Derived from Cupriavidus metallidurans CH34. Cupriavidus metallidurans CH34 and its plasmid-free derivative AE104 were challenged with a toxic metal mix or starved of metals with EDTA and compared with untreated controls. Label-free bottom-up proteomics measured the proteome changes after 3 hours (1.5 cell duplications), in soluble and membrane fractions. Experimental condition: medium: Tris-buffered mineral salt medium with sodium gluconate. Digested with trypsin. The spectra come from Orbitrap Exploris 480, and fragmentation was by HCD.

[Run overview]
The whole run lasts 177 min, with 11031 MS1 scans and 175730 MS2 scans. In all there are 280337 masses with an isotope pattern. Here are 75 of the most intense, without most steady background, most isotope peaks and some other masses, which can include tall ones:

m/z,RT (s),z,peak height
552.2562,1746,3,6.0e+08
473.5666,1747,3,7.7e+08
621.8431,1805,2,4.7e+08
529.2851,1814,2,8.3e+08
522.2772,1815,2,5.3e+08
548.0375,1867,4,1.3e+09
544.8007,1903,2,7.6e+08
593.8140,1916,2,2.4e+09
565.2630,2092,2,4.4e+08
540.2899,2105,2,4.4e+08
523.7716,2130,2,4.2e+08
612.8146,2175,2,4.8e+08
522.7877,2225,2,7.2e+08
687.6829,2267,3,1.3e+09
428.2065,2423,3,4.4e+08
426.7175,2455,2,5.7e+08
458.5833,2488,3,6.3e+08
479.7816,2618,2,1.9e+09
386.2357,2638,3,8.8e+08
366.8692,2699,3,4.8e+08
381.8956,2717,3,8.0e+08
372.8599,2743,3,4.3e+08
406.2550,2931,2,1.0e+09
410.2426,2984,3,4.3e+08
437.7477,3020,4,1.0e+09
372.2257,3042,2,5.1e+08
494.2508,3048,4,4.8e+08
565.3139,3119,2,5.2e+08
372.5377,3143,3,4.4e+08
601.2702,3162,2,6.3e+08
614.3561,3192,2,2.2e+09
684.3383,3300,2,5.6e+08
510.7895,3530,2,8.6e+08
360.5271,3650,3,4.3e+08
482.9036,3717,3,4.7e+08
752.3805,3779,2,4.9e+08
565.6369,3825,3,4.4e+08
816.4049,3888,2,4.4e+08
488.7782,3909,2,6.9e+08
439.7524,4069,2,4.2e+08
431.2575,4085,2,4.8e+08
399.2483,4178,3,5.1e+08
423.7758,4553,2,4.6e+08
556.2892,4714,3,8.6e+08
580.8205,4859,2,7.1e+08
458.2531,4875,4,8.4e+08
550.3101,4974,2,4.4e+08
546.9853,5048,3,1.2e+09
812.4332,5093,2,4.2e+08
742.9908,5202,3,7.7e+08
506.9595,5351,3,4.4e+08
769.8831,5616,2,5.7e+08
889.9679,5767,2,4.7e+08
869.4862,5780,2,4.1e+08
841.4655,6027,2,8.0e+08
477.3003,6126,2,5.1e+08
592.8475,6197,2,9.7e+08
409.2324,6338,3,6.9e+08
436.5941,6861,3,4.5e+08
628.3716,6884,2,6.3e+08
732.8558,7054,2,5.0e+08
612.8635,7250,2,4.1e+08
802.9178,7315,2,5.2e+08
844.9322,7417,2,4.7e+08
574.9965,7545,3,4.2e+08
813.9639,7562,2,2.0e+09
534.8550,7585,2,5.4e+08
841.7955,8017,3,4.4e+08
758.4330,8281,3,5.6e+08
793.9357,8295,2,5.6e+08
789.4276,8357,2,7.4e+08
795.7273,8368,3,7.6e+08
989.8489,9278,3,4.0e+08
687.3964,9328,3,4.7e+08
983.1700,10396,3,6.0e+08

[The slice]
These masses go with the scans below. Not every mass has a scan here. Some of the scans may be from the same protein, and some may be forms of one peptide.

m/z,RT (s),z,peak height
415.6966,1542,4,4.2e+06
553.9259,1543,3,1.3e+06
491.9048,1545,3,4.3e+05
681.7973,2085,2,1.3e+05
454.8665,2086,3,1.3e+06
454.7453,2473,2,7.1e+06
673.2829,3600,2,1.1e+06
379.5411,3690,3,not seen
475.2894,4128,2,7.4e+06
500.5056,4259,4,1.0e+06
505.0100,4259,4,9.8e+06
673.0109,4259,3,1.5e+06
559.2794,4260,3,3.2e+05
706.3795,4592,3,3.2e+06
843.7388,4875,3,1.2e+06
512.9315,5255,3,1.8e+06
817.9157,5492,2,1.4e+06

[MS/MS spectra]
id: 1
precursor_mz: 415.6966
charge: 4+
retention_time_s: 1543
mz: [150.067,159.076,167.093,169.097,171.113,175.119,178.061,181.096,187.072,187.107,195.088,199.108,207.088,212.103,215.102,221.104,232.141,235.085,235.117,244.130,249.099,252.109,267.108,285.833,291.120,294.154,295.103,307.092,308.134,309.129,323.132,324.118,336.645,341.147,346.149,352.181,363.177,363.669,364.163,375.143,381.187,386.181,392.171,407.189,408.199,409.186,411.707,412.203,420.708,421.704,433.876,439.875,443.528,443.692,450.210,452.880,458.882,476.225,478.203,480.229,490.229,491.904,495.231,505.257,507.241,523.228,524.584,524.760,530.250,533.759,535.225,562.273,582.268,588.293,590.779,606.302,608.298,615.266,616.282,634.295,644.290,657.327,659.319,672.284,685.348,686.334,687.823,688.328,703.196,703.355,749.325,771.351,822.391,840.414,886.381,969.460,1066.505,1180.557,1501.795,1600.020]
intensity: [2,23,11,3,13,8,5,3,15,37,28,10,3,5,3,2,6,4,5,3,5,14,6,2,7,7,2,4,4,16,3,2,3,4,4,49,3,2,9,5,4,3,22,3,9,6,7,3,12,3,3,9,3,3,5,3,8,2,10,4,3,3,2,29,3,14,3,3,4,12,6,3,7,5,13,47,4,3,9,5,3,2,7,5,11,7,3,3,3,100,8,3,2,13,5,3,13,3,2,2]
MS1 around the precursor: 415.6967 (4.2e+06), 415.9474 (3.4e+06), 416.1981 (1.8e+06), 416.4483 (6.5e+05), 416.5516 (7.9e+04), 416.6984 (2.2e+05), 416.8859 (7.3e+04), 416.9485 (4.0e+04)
Call: ADVGHNPEHPTIC(cam)GR (0.99)
Peak identities: 703.355 (y(6)) | 352.181 (y(6)++) | 606.302 (y(5)) | 187.107 (int DV-CO) | 505.257 (y(4)) | 195.088 (int GH) | 159.076 (a(2)) | 392.171 (y(3)) | 309.129 (int GHN) | 187.072 (b(2)) | 252.109 (int HN) | 1066.505 (y(9)) | 590.779 (y(10)++) | 840.414 (y(7)) | 171.113 (int PT-CO) | 420.708 (y(7)++) | 533.759 (y(9)++) | 167.093 (int GH-CO) | 685.348 (y(6)-H2O) | 199.108 (int PT) | 478.203 (int HNPE) | 364.163 (int PEH) | 408.199 (int VGHN) | 439.875 (y(11)+++) | 458.882 (y(12)+++) | 175.119 (y(1)) | 294.154 (int VGH) | 411.707 (y(7)-H2O++) | 582.268 (y(10)-NH3++) | 686.334 (y(6)-NH3) | 659.319 (y(11)++) | 409.186 (int DVGH) | 232.141 (y(2)) | 267.108 (int EH) | 375.143 (y(3)-NH3) | 249.099 (int EH-H2O) | 212.103 (int NP) | 588.293 (y(5)-H2O) | 235.117 (int HP) | 341.147 (int NPE) | 530.250 (y(14)+++) | 346.149 (int PEH-H2O) | 215.102 (int DV) | 688.328 (y(12)++ iso1) | 181.096 (int PT-H2O) | 524.760 (y(9)-H2O++) | 412.203 (y(7)-NH3++) | 687.823 (y(12)++) | 491.904 (y(13)+++) | 1180.557 (y(10)) | 969.460 (y(8)) | 323.132 (int NPE-H2O) | 476.225 (y(8)-H2O++)

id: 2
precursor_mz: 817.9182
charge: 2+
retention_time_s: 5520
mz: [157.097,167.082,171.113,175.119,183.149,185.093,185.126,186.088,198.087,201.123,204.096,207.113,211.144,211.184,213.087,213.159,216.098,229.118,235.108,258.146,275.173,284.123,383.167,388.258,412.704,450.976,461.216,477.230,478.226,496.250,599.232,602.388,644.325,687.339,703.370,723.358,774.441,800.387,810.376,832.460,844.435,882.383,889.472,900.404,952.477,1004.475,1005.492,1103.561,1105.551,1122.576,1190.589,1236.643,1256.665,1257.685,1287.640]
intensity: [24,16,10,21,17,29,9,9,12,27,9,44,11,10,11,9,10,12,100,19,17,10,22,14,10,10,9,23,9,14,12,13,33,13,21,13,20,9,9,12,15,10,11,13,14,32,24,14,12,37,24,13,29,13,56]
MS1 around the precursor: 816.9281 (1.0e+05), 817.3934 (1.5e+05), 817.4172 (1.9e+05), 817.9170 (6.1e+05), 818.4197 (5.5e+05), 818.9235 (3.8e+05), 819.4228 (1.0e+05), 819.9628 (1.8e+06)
Call: YAIPSVDDGDTLLQK (0.99)
Peak identities: 235.108 (b(2)) | 1287.640 (y(12)) | 207.113 (a(2)) | 644.325 (y(12)++) | 1004.475 (y(9)) | 185.093 (int PS) | 1190.589 (y(11)) | 157.097 (int PS-CO) | 774.441 (y(7)) | 258.146 (y(2)-NH3) | 275.173 (y(2)) | 183.149 (int IP-CO) | 167.082 (int PS-H2O) | 388.258 (y(3)) | 1103.561 (y(10)) | 602.388 (y(5)) | 900.404 (b(9)-H2O) | 211.144 (int IP) | 889.472 (y(8))

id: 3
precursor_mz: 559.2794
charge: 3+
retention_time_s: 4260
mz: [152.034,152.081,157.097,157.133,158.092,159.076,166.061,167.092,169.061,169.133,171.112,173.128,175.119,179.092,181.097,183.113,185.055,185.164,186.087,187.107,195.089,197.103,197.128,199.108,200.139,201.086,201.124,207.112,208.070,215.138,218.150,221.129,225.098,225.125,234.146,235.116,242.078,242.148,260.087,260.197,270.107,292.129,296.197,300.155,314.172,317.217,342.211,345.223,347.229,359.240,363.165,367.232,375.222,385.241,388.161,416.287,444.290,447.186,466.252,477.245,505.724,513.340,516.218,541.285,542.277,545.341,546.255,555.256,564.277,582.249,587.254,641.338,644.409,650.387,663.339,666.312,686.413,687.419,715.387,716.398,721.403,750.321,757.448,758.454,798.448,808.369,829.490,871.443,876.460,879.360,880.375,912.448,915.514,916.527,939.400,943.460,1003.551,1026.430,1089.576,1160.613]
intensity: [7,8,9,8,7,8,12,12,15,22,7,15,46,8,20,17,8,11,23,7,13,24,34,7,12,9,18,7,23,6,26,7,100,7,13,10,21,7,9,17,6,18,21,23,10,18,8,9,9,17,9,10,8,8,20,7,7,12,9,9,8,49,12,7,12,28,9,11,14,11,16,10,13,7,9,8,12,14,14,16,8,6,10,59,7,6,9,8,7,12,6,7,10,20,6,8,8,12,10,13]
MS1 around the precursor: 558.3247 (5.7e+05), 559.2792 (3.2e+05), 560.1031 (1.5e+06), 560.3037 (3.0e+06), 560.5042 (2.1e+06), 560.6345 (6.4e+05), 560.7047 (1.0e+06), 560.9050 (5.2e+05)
Call: SHYQAYEFHPVVAK (0.99)
Peak identities: 225.098 (b(2)) | 513.340 (y(5)) | 218.150 (y(2)) | 197.103 (a(2)) | 296.197 (int PVV) | 388.161 (b(3)) | 201.124 (y(2)-NH3) | 317.217 (y(3)) | 587.254 (b(5)) | 1160.613 (y(10)) | 516.218 (b(4)) | 1026.430 (b(8)) | 879.360 (b(7)) | 200.139 (y(2)-H2O) | 582.249 (b(9)++) | 367.232 (int PVVA) | 1089.576 (y(9)) | 363.165 (int YQA) | 416.287 (y(4)) | 750.321 (b(6))

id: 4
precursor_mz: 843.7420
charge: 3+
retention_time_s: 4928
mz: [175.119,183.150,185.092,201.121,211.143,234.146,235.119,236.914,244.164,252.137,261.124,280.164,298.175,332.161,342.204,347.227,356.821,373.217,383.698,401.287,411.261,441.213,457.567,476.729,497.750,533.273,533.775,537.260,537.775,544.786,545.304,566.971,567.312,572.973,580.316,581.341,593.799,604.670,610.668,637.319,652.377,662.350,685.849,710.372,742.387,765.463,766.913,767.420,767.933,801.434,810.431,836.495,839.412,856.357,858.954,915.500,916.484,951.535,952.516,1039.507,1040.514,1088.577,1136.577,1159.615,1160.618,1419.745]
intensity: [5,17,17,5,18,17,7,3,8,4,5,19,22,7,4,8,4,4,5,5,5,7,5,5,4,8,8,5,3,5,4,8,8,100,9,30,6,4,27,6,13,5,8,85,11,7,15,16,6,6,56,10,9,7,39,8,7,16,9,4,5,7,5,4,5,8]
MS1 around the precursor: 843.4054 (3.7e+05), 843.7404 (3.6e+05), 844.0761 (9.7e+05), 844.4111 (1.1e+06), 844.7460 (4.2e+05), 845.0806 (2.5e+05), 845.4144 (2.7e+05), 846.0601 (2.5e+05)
Call: unknown

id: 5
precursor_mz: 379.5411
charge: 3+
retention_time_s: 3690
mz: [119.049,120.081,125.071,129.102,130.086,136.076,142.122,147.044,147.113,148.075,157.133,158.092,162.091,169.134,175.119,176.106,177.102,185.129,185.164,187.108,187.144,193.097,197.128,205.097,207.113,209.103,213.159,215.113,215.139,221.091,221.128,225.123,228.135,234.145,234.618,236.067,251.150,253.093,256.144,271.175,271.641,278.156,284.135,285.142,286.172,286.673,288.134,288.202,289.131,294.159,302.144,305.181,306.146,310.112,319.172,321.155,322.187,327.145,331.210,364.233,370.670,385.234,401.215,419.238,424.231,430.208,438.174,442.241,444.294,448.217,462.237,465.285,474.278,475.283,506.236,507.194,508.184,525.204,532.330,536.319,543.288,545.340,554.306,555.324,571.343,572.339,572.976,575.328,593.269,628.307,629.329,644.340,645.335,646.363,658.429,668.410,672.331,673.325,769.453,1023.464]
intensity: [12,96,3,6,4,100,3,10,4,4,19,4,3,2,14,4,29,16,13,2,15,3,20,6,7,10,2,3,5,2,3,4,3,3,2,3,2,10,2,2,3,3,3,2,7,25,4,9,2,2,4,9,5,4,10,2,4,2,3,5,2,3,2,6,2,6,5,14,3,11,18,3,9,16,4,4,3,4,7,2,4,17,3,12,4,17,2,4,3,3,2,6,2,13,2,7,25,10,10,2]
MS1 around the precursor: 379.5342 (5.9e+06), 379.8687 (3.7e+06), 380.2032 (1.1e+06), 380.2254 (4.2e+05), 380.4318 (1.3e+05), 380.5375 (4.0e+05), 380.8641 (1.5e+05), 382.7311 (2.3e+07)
Call: YGFTLIHASK (0.99)
Peak identities: 136.076 (imm(Y)) | 120.081 (imm(F)) | 442.241 (y(4)) | 555.324 (y(5)) | 769.453 (y(7)) | 305.181 (y(3)) | 668.410 (y(6)) | 129.102 (y(1)-H2O) | 306.146 (int GFT) | 364.233 (int LIH) | 130.086 (y(1)-NH3) | 147.113 (y(1)) | 288.134 (int GFT-H2O) | 322.187 (int IHA) | 193.097 (a(2)) | 234.145 (y(2)) | 465.285 (int TLIH) | 385.234 (y(7)++) | 221.091 (b(2)) | 424.231 (y(4)-H2O)

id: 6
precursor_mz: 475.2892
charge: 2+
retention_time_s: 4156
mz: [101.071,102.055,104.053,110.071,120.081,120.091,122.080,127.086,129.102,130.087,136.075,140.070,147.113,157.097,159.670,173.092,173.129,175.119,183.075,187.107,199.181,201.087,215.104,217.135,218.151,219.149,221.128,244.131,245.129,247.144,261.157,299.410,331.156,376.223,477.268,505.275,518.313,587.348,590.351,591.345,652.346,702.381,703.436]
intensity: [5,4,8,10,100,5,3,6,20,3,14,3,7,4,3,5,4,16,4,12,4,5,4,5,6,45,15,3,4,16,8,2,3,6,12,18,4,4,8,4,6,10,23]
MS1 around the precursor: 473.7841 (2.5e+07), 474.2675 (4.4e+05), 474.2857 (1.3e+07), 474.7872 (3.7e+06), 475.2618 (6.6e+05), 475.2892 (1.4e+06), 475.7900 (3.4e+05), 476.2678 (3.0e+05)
Call: FVLLTSAAK (0.99)
Peak identities: 120.081 (imm(F)) | 219.149 (a(2)) | 703.436 (y(7)) | 129.102 (y(1)-H2O) | 247.144 (b(2)) | 477.268 (y(5)) | 590.351 (y(6)) | 147.113 (y(1)) | 376.223 (y(4)) | 218.151 (y(2)) | 130.087 (y(1)-NH3)

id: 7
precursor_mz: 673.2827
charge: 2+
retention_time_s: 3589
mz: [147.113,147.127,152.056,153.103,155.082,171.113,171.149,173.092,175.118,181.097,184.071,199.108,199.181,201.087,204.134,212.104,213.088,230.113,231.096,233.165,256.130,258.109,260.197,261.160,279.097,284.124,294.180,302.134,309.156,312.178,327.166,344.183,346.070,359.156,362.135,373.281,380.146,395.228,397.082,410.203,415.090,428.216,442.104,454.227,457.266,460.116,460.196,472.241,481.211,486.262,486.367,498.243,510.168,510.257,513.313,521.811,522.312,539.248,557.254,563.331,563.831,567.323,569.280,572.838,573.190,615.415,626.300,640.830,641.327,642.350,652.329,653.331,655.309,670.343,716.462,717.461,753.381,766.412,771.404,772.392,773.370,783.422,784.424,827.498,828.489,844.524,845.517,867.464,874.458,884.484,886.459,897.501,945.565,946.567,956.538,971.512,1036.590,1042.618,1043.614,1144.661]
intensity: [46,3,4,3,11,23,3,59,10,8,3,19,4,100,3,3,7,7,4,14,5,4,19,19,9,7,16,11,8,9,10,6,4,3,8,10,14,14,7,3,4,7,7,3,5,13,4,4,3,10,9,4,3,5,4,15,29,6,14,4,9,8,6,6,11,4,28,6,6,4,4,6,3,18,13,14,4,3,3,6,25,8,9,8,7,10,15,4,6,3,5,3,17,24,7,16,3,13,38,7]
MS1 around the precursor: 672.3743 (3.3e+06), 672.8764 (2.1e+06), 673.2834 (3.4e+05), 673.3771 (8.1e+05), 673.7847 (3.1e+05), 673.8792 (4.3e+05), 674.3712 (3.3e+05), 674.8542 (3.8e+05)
Call: C(pyrocam)DSNLFGAGEHR (0.40)
Peak identities: 626.300 (y(6)) | 773.370 (y(7)) | 460.116 (b(4)) | 175.118 (y(1)) | 312.178 (y(2)) | 442.104 (b(4)-H2O) | 569.280 (y(5)) | 886.459 (y(8)) | 346.070 (b(3)) | 498.243 (y(4)) | 481.211 (y(4)-NH3)

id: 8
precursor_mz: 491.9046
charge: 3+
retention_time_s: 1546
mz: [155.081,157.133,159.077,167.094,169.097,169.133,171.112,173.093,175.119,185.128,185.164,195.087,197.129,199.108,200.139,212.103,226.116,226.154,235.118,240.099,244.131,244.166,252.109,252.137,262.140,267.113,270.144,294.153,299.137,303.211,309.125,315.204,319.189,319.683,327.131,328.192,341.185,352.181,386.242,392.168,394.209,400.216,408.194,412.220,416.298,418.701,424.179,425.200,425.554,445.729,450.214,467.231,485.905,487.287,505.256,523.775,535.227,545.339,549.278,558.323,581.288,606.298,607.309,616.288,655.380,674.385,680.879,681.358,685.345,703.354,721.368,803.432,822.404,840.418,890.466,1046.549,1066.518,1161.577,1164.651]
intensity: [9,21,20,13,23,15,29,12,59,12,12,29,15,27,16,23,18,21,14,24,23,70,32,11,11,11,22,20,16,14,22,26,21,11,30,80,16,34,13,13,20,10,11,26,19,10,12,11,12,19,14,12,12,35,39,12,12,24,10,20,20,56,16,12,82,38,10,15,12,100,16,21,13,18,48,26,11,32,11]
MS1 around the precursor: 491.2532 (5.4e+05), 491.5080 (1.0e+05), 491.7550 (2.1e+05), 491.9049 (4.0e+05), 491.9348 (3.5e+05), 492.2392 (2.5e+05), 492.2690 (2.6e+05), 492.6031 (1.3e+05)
Compared with scan 1, this peptide measures about 186.07 Da lighter. Shared peaks include that scan's y(1), y(3), y(5), y(6), y(6)++, y(7) and y(9).
Call: VGHNPEHPTIC(cam)GR (0.99)
Peak identities: 703.354 (y(6)) | 175.119 (y(1)) | 606.298 (y(5)) | 505.256 (b(5)) | 352.181 (y(6)++) | 294.153 (b(3)) | 840.418 (y(7)) | 822.404 (y(7)-H2O) | 392.168 (y(3)) | 685.345 (y(6)-H2O) | 616.288 (b(6)-H2O) | 485.905 (parent-H2O+++) | 408.194 (b(4)) | 1066.518 (y(9))

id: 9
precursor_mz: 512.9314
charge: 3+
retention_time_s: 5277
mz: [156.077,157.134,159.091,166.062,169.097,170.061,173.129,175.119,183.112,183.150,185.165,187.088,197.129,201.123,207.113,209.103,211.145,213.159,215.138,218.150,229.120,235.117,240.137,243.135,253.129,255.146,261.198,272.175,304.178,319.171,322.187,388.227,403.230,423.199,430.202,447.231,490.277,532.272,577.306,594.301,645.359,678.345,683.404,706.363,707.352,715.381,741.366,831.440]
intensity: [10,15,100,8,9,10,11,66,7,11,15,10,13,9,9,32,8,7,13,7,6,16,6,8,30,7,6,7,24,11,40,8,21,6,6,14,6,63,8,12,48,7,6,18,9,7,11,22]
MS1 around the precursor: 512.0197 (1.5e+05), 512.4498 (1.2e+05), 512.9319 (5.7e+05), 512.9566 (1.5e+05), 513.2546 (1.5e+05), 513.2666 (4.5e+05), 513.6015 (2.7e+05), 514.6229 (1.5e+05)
Call: HALPASEWLEIDR (0.99)
Peak identities: 159.091 (imm(W)) | 175.119 (y(1)) | 532.272 (y(4)) | 645.359 (y(5)) | 322.187 (b(3)) | 209.103 (b(2)) | 304.178 (b(3)-H2O) | 831.440 (y(6)) | 403.230 (y(3)) | 706.363 (b(7)) | 215.138 (int LE-CO) | 183.150 (int LP-CO) | 201.123 (int ID-CO) | 169.097 (int PA) | 211.145 (int LP) | 243.135 (int LE) | 577.306 (b(6)) | 490.277 (b(5)) | 229.120 (int ID)

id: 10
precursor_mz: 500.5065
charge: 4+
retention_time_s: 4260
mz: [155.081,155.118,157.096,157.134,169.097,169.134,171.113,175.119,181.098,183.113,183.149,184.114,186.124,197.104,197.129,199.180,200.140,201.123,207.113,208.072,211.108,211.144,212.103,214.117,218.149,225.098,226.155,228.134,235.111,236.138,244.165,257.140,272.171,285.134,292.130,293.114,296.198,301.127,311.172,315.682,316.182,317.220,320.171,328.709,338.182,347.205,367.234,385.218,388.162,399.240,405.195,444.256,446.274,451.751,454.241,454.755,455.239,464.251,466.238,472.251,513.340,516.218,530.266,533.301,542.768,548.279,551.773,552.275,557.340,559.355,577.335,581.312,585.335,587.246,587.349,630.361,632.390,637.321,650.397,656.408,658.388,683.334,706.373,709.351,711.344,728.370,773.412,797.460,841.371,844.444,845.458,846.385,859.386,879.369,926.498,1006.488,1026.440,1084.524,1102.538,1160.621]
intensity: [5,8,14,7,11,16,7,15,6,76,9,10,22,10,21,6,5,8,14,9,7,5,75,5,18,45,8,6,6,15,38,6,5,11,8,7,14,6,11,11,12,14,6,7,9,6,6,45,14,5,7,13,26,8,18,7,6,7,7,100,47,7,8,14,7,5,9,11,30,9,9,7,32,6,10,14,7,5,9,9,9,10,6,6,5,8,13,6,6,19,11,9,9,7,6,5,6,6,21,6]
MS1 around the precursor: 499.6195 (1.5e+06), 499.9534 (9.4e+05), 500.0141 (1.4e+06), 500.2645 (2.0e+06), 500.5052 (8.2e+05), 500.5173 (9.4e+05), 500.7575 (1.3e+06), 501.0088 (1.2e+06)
Compared with scan 3, the neutral mass is about 323.18 Da heavier. Recurring here: that scan's y(2), y(3), y(5) and y(10). Moved by the same mass: scan 3's b(2) to 548.279 (b(5) here), b(3) to 711.344 (b(6) here).
Call: (pyro)-EVLSHYQAYEFHPVVAK (0.70)
Peak identities: 183.113 (a(2)) | 513.340 (y(5)) | 218.149 (y(2)) | 296.198 (a(3)) | 317.220 (y(3)) | 184.114 (a(2) iso1) | 650.397 (y(6)) | 530.266 (y(13)+++) | 201.123 (y(2)-NH3) | 454.755 (y(8)-H2O++) | 211.108 (b(2)) | 926.498 (y(8)) | 455.239 (y(8)-NH3++) | 1160.621 (y(10)) | 797.460 (y(7)) | 200.140 (y(2)-H2O) | 399.240 (y(7)++) | 711.344 (b(6)) | 548.279 (b(5))

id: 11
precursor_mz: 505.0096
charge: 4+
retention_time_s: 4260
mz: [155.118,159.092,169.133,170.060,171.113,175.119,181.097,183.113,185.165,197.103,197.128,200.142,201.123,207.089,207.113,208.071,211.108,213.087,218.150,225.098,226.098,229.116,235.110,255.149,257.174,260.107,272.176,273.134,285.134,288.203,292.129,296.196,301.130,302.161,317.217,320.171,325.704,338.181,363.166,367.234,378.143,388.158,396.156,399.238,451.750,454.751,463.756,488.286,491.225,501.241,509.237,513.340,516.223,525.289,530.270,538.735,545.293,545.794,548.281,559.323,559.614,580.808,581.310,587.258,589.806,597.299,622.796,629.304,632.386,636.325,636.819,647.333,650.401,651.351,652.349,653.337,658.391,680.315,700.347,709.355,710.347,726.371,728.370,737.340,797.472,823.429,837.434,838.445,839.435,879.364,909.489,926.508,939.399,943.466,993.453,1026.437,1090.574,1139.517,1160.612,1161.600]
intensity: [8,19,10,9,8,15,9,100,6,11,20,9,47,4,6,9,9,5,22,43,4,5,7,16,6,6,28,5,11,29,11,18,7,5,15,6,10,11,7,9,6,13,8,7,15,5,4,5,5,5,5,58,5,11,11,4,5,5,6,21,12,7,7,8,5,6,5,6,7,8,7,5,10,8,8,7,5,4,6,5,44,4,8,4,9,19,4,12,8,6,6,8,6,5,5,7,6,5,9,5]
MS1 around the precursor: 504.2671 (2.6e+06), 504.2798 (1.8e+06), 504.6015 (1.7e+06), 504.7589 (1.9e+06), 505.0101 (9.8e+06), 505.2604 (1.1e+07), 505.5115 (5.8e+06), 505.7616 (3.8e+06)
Relative to scan 3, this peptide measures about 341.19 Da heavier. Shared peaks include that scan's y(2), y(3), y(5) and y(10).
Call: EVLSHYQAYEFHPVVAK (0.99)
Peak identities: 513.340 (y(5)) | 201.123 (a(2)) | 218.150 (y(2)) | 296.196 (int PVV) | 317.217 (y(3)) | 338.181 (int LSH) | 530.270 (y(13)+++) | 325.704 (y(6)++) | 650.401 (y(6)) | 797.472 (y(7)) | 1160.612 (y(10)) | 367.234 (int PVVA) | 211.108 (b(2)-H2O) | 636.325 (y(11)-NH3++) | 926.508 (y(8)) | 581.310 (y(10)++ iso1) | 363.166 (int YQA) | 399.238 (y(7)++) | 580.808 (y(10)++) | 548.281 (b(5)-H2O) | 909.489 (y(8)-NH3) | 257.174 (y(5)++) | 320.171 (int LSH-H2O) | 454.751 (y(8)-H2O++) | 545.794 (y(9)++ iso1) | 516.223 (int SHYQ) | 545.293 (y(9)++) | 229.116 (b(2)) | 726.371 (y(12)++) | 463.756 (y(8)++)

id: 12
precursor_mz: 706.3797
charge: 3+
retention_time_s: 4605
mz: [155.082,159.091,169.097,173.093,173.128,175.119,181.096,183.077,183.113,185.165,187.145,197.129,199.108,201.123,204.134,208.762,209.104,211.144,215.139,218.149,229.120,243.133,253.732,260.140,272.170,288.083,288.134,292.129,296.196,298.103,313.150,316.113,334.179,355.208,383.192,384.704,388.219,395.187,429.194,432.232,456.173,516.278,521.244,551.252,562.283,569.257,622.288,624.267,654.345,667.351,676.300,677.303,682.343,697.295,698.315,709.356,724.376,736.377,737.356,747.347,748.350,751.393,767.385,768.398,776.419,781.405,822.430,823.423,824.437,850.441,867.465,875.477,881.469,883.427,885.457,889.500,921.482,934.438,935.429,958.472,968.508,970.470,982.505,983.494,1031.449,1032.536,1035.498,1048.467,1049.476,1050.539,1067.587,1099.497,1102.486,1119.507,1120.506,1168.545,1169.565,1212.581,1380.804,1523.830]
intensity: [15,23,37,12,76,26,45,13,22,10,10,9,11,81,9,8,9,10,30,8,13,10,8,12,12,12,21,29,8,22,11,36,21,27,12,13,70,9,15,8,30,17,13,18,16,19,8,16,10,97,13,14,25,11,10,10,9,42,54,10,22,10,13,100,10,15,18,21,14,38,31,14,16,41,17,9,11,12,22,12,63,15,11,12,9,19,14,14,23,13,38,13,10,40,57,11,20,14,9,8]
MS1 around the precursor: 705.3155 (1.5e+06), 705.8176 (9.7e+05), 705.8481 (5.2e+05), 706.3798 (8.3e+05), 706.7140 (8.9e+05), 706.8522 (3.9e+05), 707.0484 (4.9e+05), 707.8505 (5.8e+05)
Call: VTPAPEGGDLLVTVTPSQHAK (0.90)
Peak identities: 768.398 (y(7)) | 667.351 (y(6)) | 201.123 (b(2)) | 173.128 (a(2)) | 968.508 (y(9)) | 1067.587 (y(10)) | 850.441 (y(8)-NH3) | 867.465 (y(8)) | 456.173 (int PEGGD) | 355.208 (y(3)) | 183.113 (b(2)-H2O) | 334.179 (y(6)++) | 569.257 (int PEGGDL) | 1032.536 (b(11)-H2O) | 1050.539 (b(11)) | 521.244 (int PSQHA) | 384.704 (y(7)++) | 313.150 (int PSQ) | 709.356 (b(8)) | 218.149 (y(2))
Probably co-isolated: EADLVFGYGAPSGK, 2+, precursor 705.85. Ions: 204.134 (y(2)) | 316.113 (b(3)) | 388.219 (y(4)) | 429.194 (b(4)) | 516.278 (y(6)) | 883.427 (y(9))

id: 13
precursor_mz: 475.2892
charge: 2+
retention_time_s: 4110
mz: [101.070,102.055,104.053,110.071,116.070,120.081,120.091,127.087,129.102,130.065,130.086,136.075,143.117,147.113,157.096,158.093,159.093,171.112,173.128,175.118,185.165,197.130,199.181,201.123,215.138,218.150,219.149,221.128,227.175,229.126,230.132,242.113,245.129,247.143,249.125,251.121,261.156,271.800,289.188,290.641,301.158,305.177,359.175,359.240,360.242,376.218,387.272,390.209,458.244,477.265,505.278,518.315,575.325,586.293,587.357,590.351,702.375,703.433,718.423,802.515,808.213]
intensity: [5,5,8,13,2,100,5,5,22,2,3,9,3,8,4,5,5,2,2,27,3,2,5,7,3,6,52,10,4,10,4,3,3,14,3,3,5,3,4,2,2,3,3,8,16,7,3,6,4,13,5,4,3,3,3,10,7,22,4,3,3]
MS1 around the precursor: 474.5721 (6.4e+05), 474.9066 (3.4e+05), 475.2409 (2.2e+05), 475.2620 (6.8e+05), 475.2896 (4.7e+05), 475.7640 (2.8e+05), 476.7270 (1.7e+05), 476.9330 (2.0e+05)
Same precursor as scan 6. The peaks in common include that scan's b(2), y(1), y(2), y(4), y(5), y(6) and y(7).
Call: FVLLTSAAK (0.99)
Peak identities: 120.081 (imm(F)) | 219.149 (a(2)) | 703.433 (y(7)) | 129.102 (y(1)-H2O) | 247.143 (b(2)) | 477.265 (y(5)) | 590.351 (y(6)) | 147.113 (y(1)) | 376.218 (y(4)) | 201.123 (y(2)-NH3) | 218.150 (y(2)) | 199.181 (int LL-CO) | 227.175 (int LL) | 230.132 (y(5)-H2O++) | 289.188 (y(3)) | 215.138 (int LT) | 130.086 (y(1)-NH3) | 197.130 (int LT-H2O)

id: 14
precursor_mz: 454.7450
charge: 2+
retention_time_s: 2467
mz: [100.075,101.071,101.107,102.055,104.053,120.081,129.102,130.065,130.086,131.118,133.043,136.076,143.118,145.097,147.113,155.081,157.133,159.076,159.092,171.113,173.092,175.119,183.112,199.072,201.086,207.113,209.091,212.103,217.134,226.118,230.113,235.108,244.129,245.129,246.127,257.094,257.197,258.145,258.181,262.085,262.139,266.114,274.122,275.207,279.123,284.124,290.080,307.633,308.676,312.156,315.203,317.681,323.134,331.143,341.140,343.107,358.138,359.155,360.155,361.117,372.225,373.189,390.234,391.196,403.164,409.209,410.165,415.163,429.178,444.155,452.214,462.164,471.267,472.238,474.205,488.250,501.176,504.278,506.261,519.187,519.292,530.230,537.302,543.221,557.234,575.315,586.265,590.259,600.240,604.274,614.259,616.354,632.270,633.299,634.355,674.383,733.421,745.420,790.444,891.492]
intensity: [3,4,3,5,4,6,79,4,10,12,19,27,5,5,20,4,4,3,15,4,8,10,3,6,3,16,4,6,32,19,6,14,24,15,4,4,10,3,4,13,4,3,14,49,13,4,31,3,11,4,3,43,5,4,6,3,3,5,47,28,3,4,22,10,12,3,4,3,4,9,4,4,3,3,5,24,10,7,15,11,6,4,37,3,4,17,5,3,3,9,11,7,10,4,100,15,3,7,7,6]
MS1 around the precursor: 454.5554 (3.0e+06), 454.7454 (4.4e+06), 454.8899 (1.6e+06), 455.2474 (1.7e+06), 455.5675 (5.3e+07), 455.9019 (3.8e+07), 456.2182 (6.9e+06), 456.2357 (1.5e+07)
Call: YAVALTDR (0.90)
Peak identities: 136.076 (imm(Y)) | 244.129 (y(4)-NH3++) | 575.315 (y(5)) | 207.113 (a(2)) | 674.383 (y(6)) | 235.108 (b(2)) | 175.119 (y(1)) | 391.196 (y(3)) | 504.278 (y(4)) | 745.420 (y(7))

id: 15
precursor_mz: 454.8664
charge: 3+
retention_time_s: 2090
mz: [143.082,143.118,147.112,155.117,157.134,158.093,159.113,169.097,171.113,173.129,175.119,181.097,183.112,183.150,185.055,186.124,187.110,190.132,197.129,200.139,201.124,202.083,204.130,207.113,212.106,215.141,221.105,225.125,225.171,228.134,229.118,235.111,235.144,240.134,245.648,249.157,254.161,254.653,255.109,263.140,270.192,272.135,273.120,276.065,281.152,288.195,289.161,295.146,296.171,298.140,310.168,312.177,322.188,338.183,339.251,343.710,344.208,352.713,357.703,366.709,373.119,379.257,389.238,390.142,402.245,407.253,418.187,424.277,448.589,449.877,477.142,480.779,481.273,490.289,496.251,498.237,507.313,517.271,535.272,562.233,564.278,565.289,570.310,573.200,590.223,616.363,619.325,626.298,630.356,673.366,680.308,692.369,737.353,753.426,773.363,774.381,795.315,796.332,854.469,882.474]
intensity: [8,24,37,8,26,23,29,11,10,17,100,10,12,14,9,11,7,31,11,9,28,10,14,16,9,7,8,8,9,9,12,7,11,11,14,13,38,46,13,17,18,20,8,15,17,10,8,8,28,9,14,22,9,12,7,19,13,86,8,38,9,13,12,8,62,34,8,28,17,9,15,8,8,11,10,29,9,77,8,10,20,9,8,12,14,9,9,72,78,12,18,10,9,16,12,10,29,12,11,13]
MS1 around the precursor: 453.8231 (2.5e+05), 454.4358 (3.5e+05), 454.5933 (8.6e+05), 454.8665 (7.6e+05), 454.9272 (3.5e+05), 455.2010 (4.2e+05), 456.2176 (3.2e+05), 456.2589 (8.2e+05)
Call: C(cam)DSNLFGAGEHR (0.99)
Peak identities: 175.119 (y(1)) | 626.298 (y(6)) | 498.237 (y(4)) | 158.093 (y(1)-NH3) | 312.177 (y(2)) | 477.142 (b(4)) | 276.065 (b(2)) | 590.223 (b(5)) | 773.363 (y(7)) | 573.200 (b(5)-NH3) | 212.106 (y(3)-H2O++)

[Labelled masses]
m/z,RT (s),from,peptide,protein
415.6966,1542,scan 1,ADVGHNPEHPTIC(cam)GR,ileS
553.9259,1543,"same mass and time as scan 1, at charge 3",ADVGHNPEHPTIC(cam)GR,ileS
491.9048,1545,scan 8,VGHNPEHPTIC(cam)GR,ileS
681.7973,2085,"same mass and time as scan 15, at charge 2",C(cam)DSNLFGAGEHR,ileS
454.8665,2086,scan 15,C(cam)DSNLFGAGEHR,ileS
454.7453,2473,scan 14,YAVALTDR,ileS
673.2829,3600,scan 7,C(pyrocam)DSNLFGAGEHR (only a guess),"ileS, if the peptide is right"
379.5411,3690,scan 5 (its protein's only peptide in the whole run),YGFTLIHASK,GCN5-related N-acetyltransferase (Q1LRZ4) (rests on one peptide)
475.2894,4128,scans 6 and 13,FVLLTSAAK,ileS
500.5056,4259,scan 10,(pyro)-EVLSHYQAYEFHPVVAK (uncertain),"ileS, if the peptide is right"
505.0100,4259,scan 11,EVLSHYQAYEFHPVVAK,ileS
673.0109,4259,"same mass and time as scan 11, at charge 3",EVLSHYQAYEFHPVVAK,ileS
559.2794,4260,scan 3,SHYQAYEFHPVVAK,ileS
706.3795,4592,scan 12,VTPAPEGGDLLVTVTPSQHAK,ileS
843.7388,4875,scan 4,no label,-
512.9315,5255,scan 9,HALPASEWLEIDR,ileS
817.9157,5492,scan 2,YAIPSVDDGDTLLQK,ileS

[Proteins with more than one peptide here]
- Scans 1, 2, 3, 6, 8, 9, 11, 12, 13, 14 and 15: 10 peptides of Isoleucine--tRNA ligase (ileS, Q1LJB8). These scans cover residues 705-725, 729-745, 825-839, 892-921 and 930-956 of its 959 residues. Scans 7 and 10 may belong here too.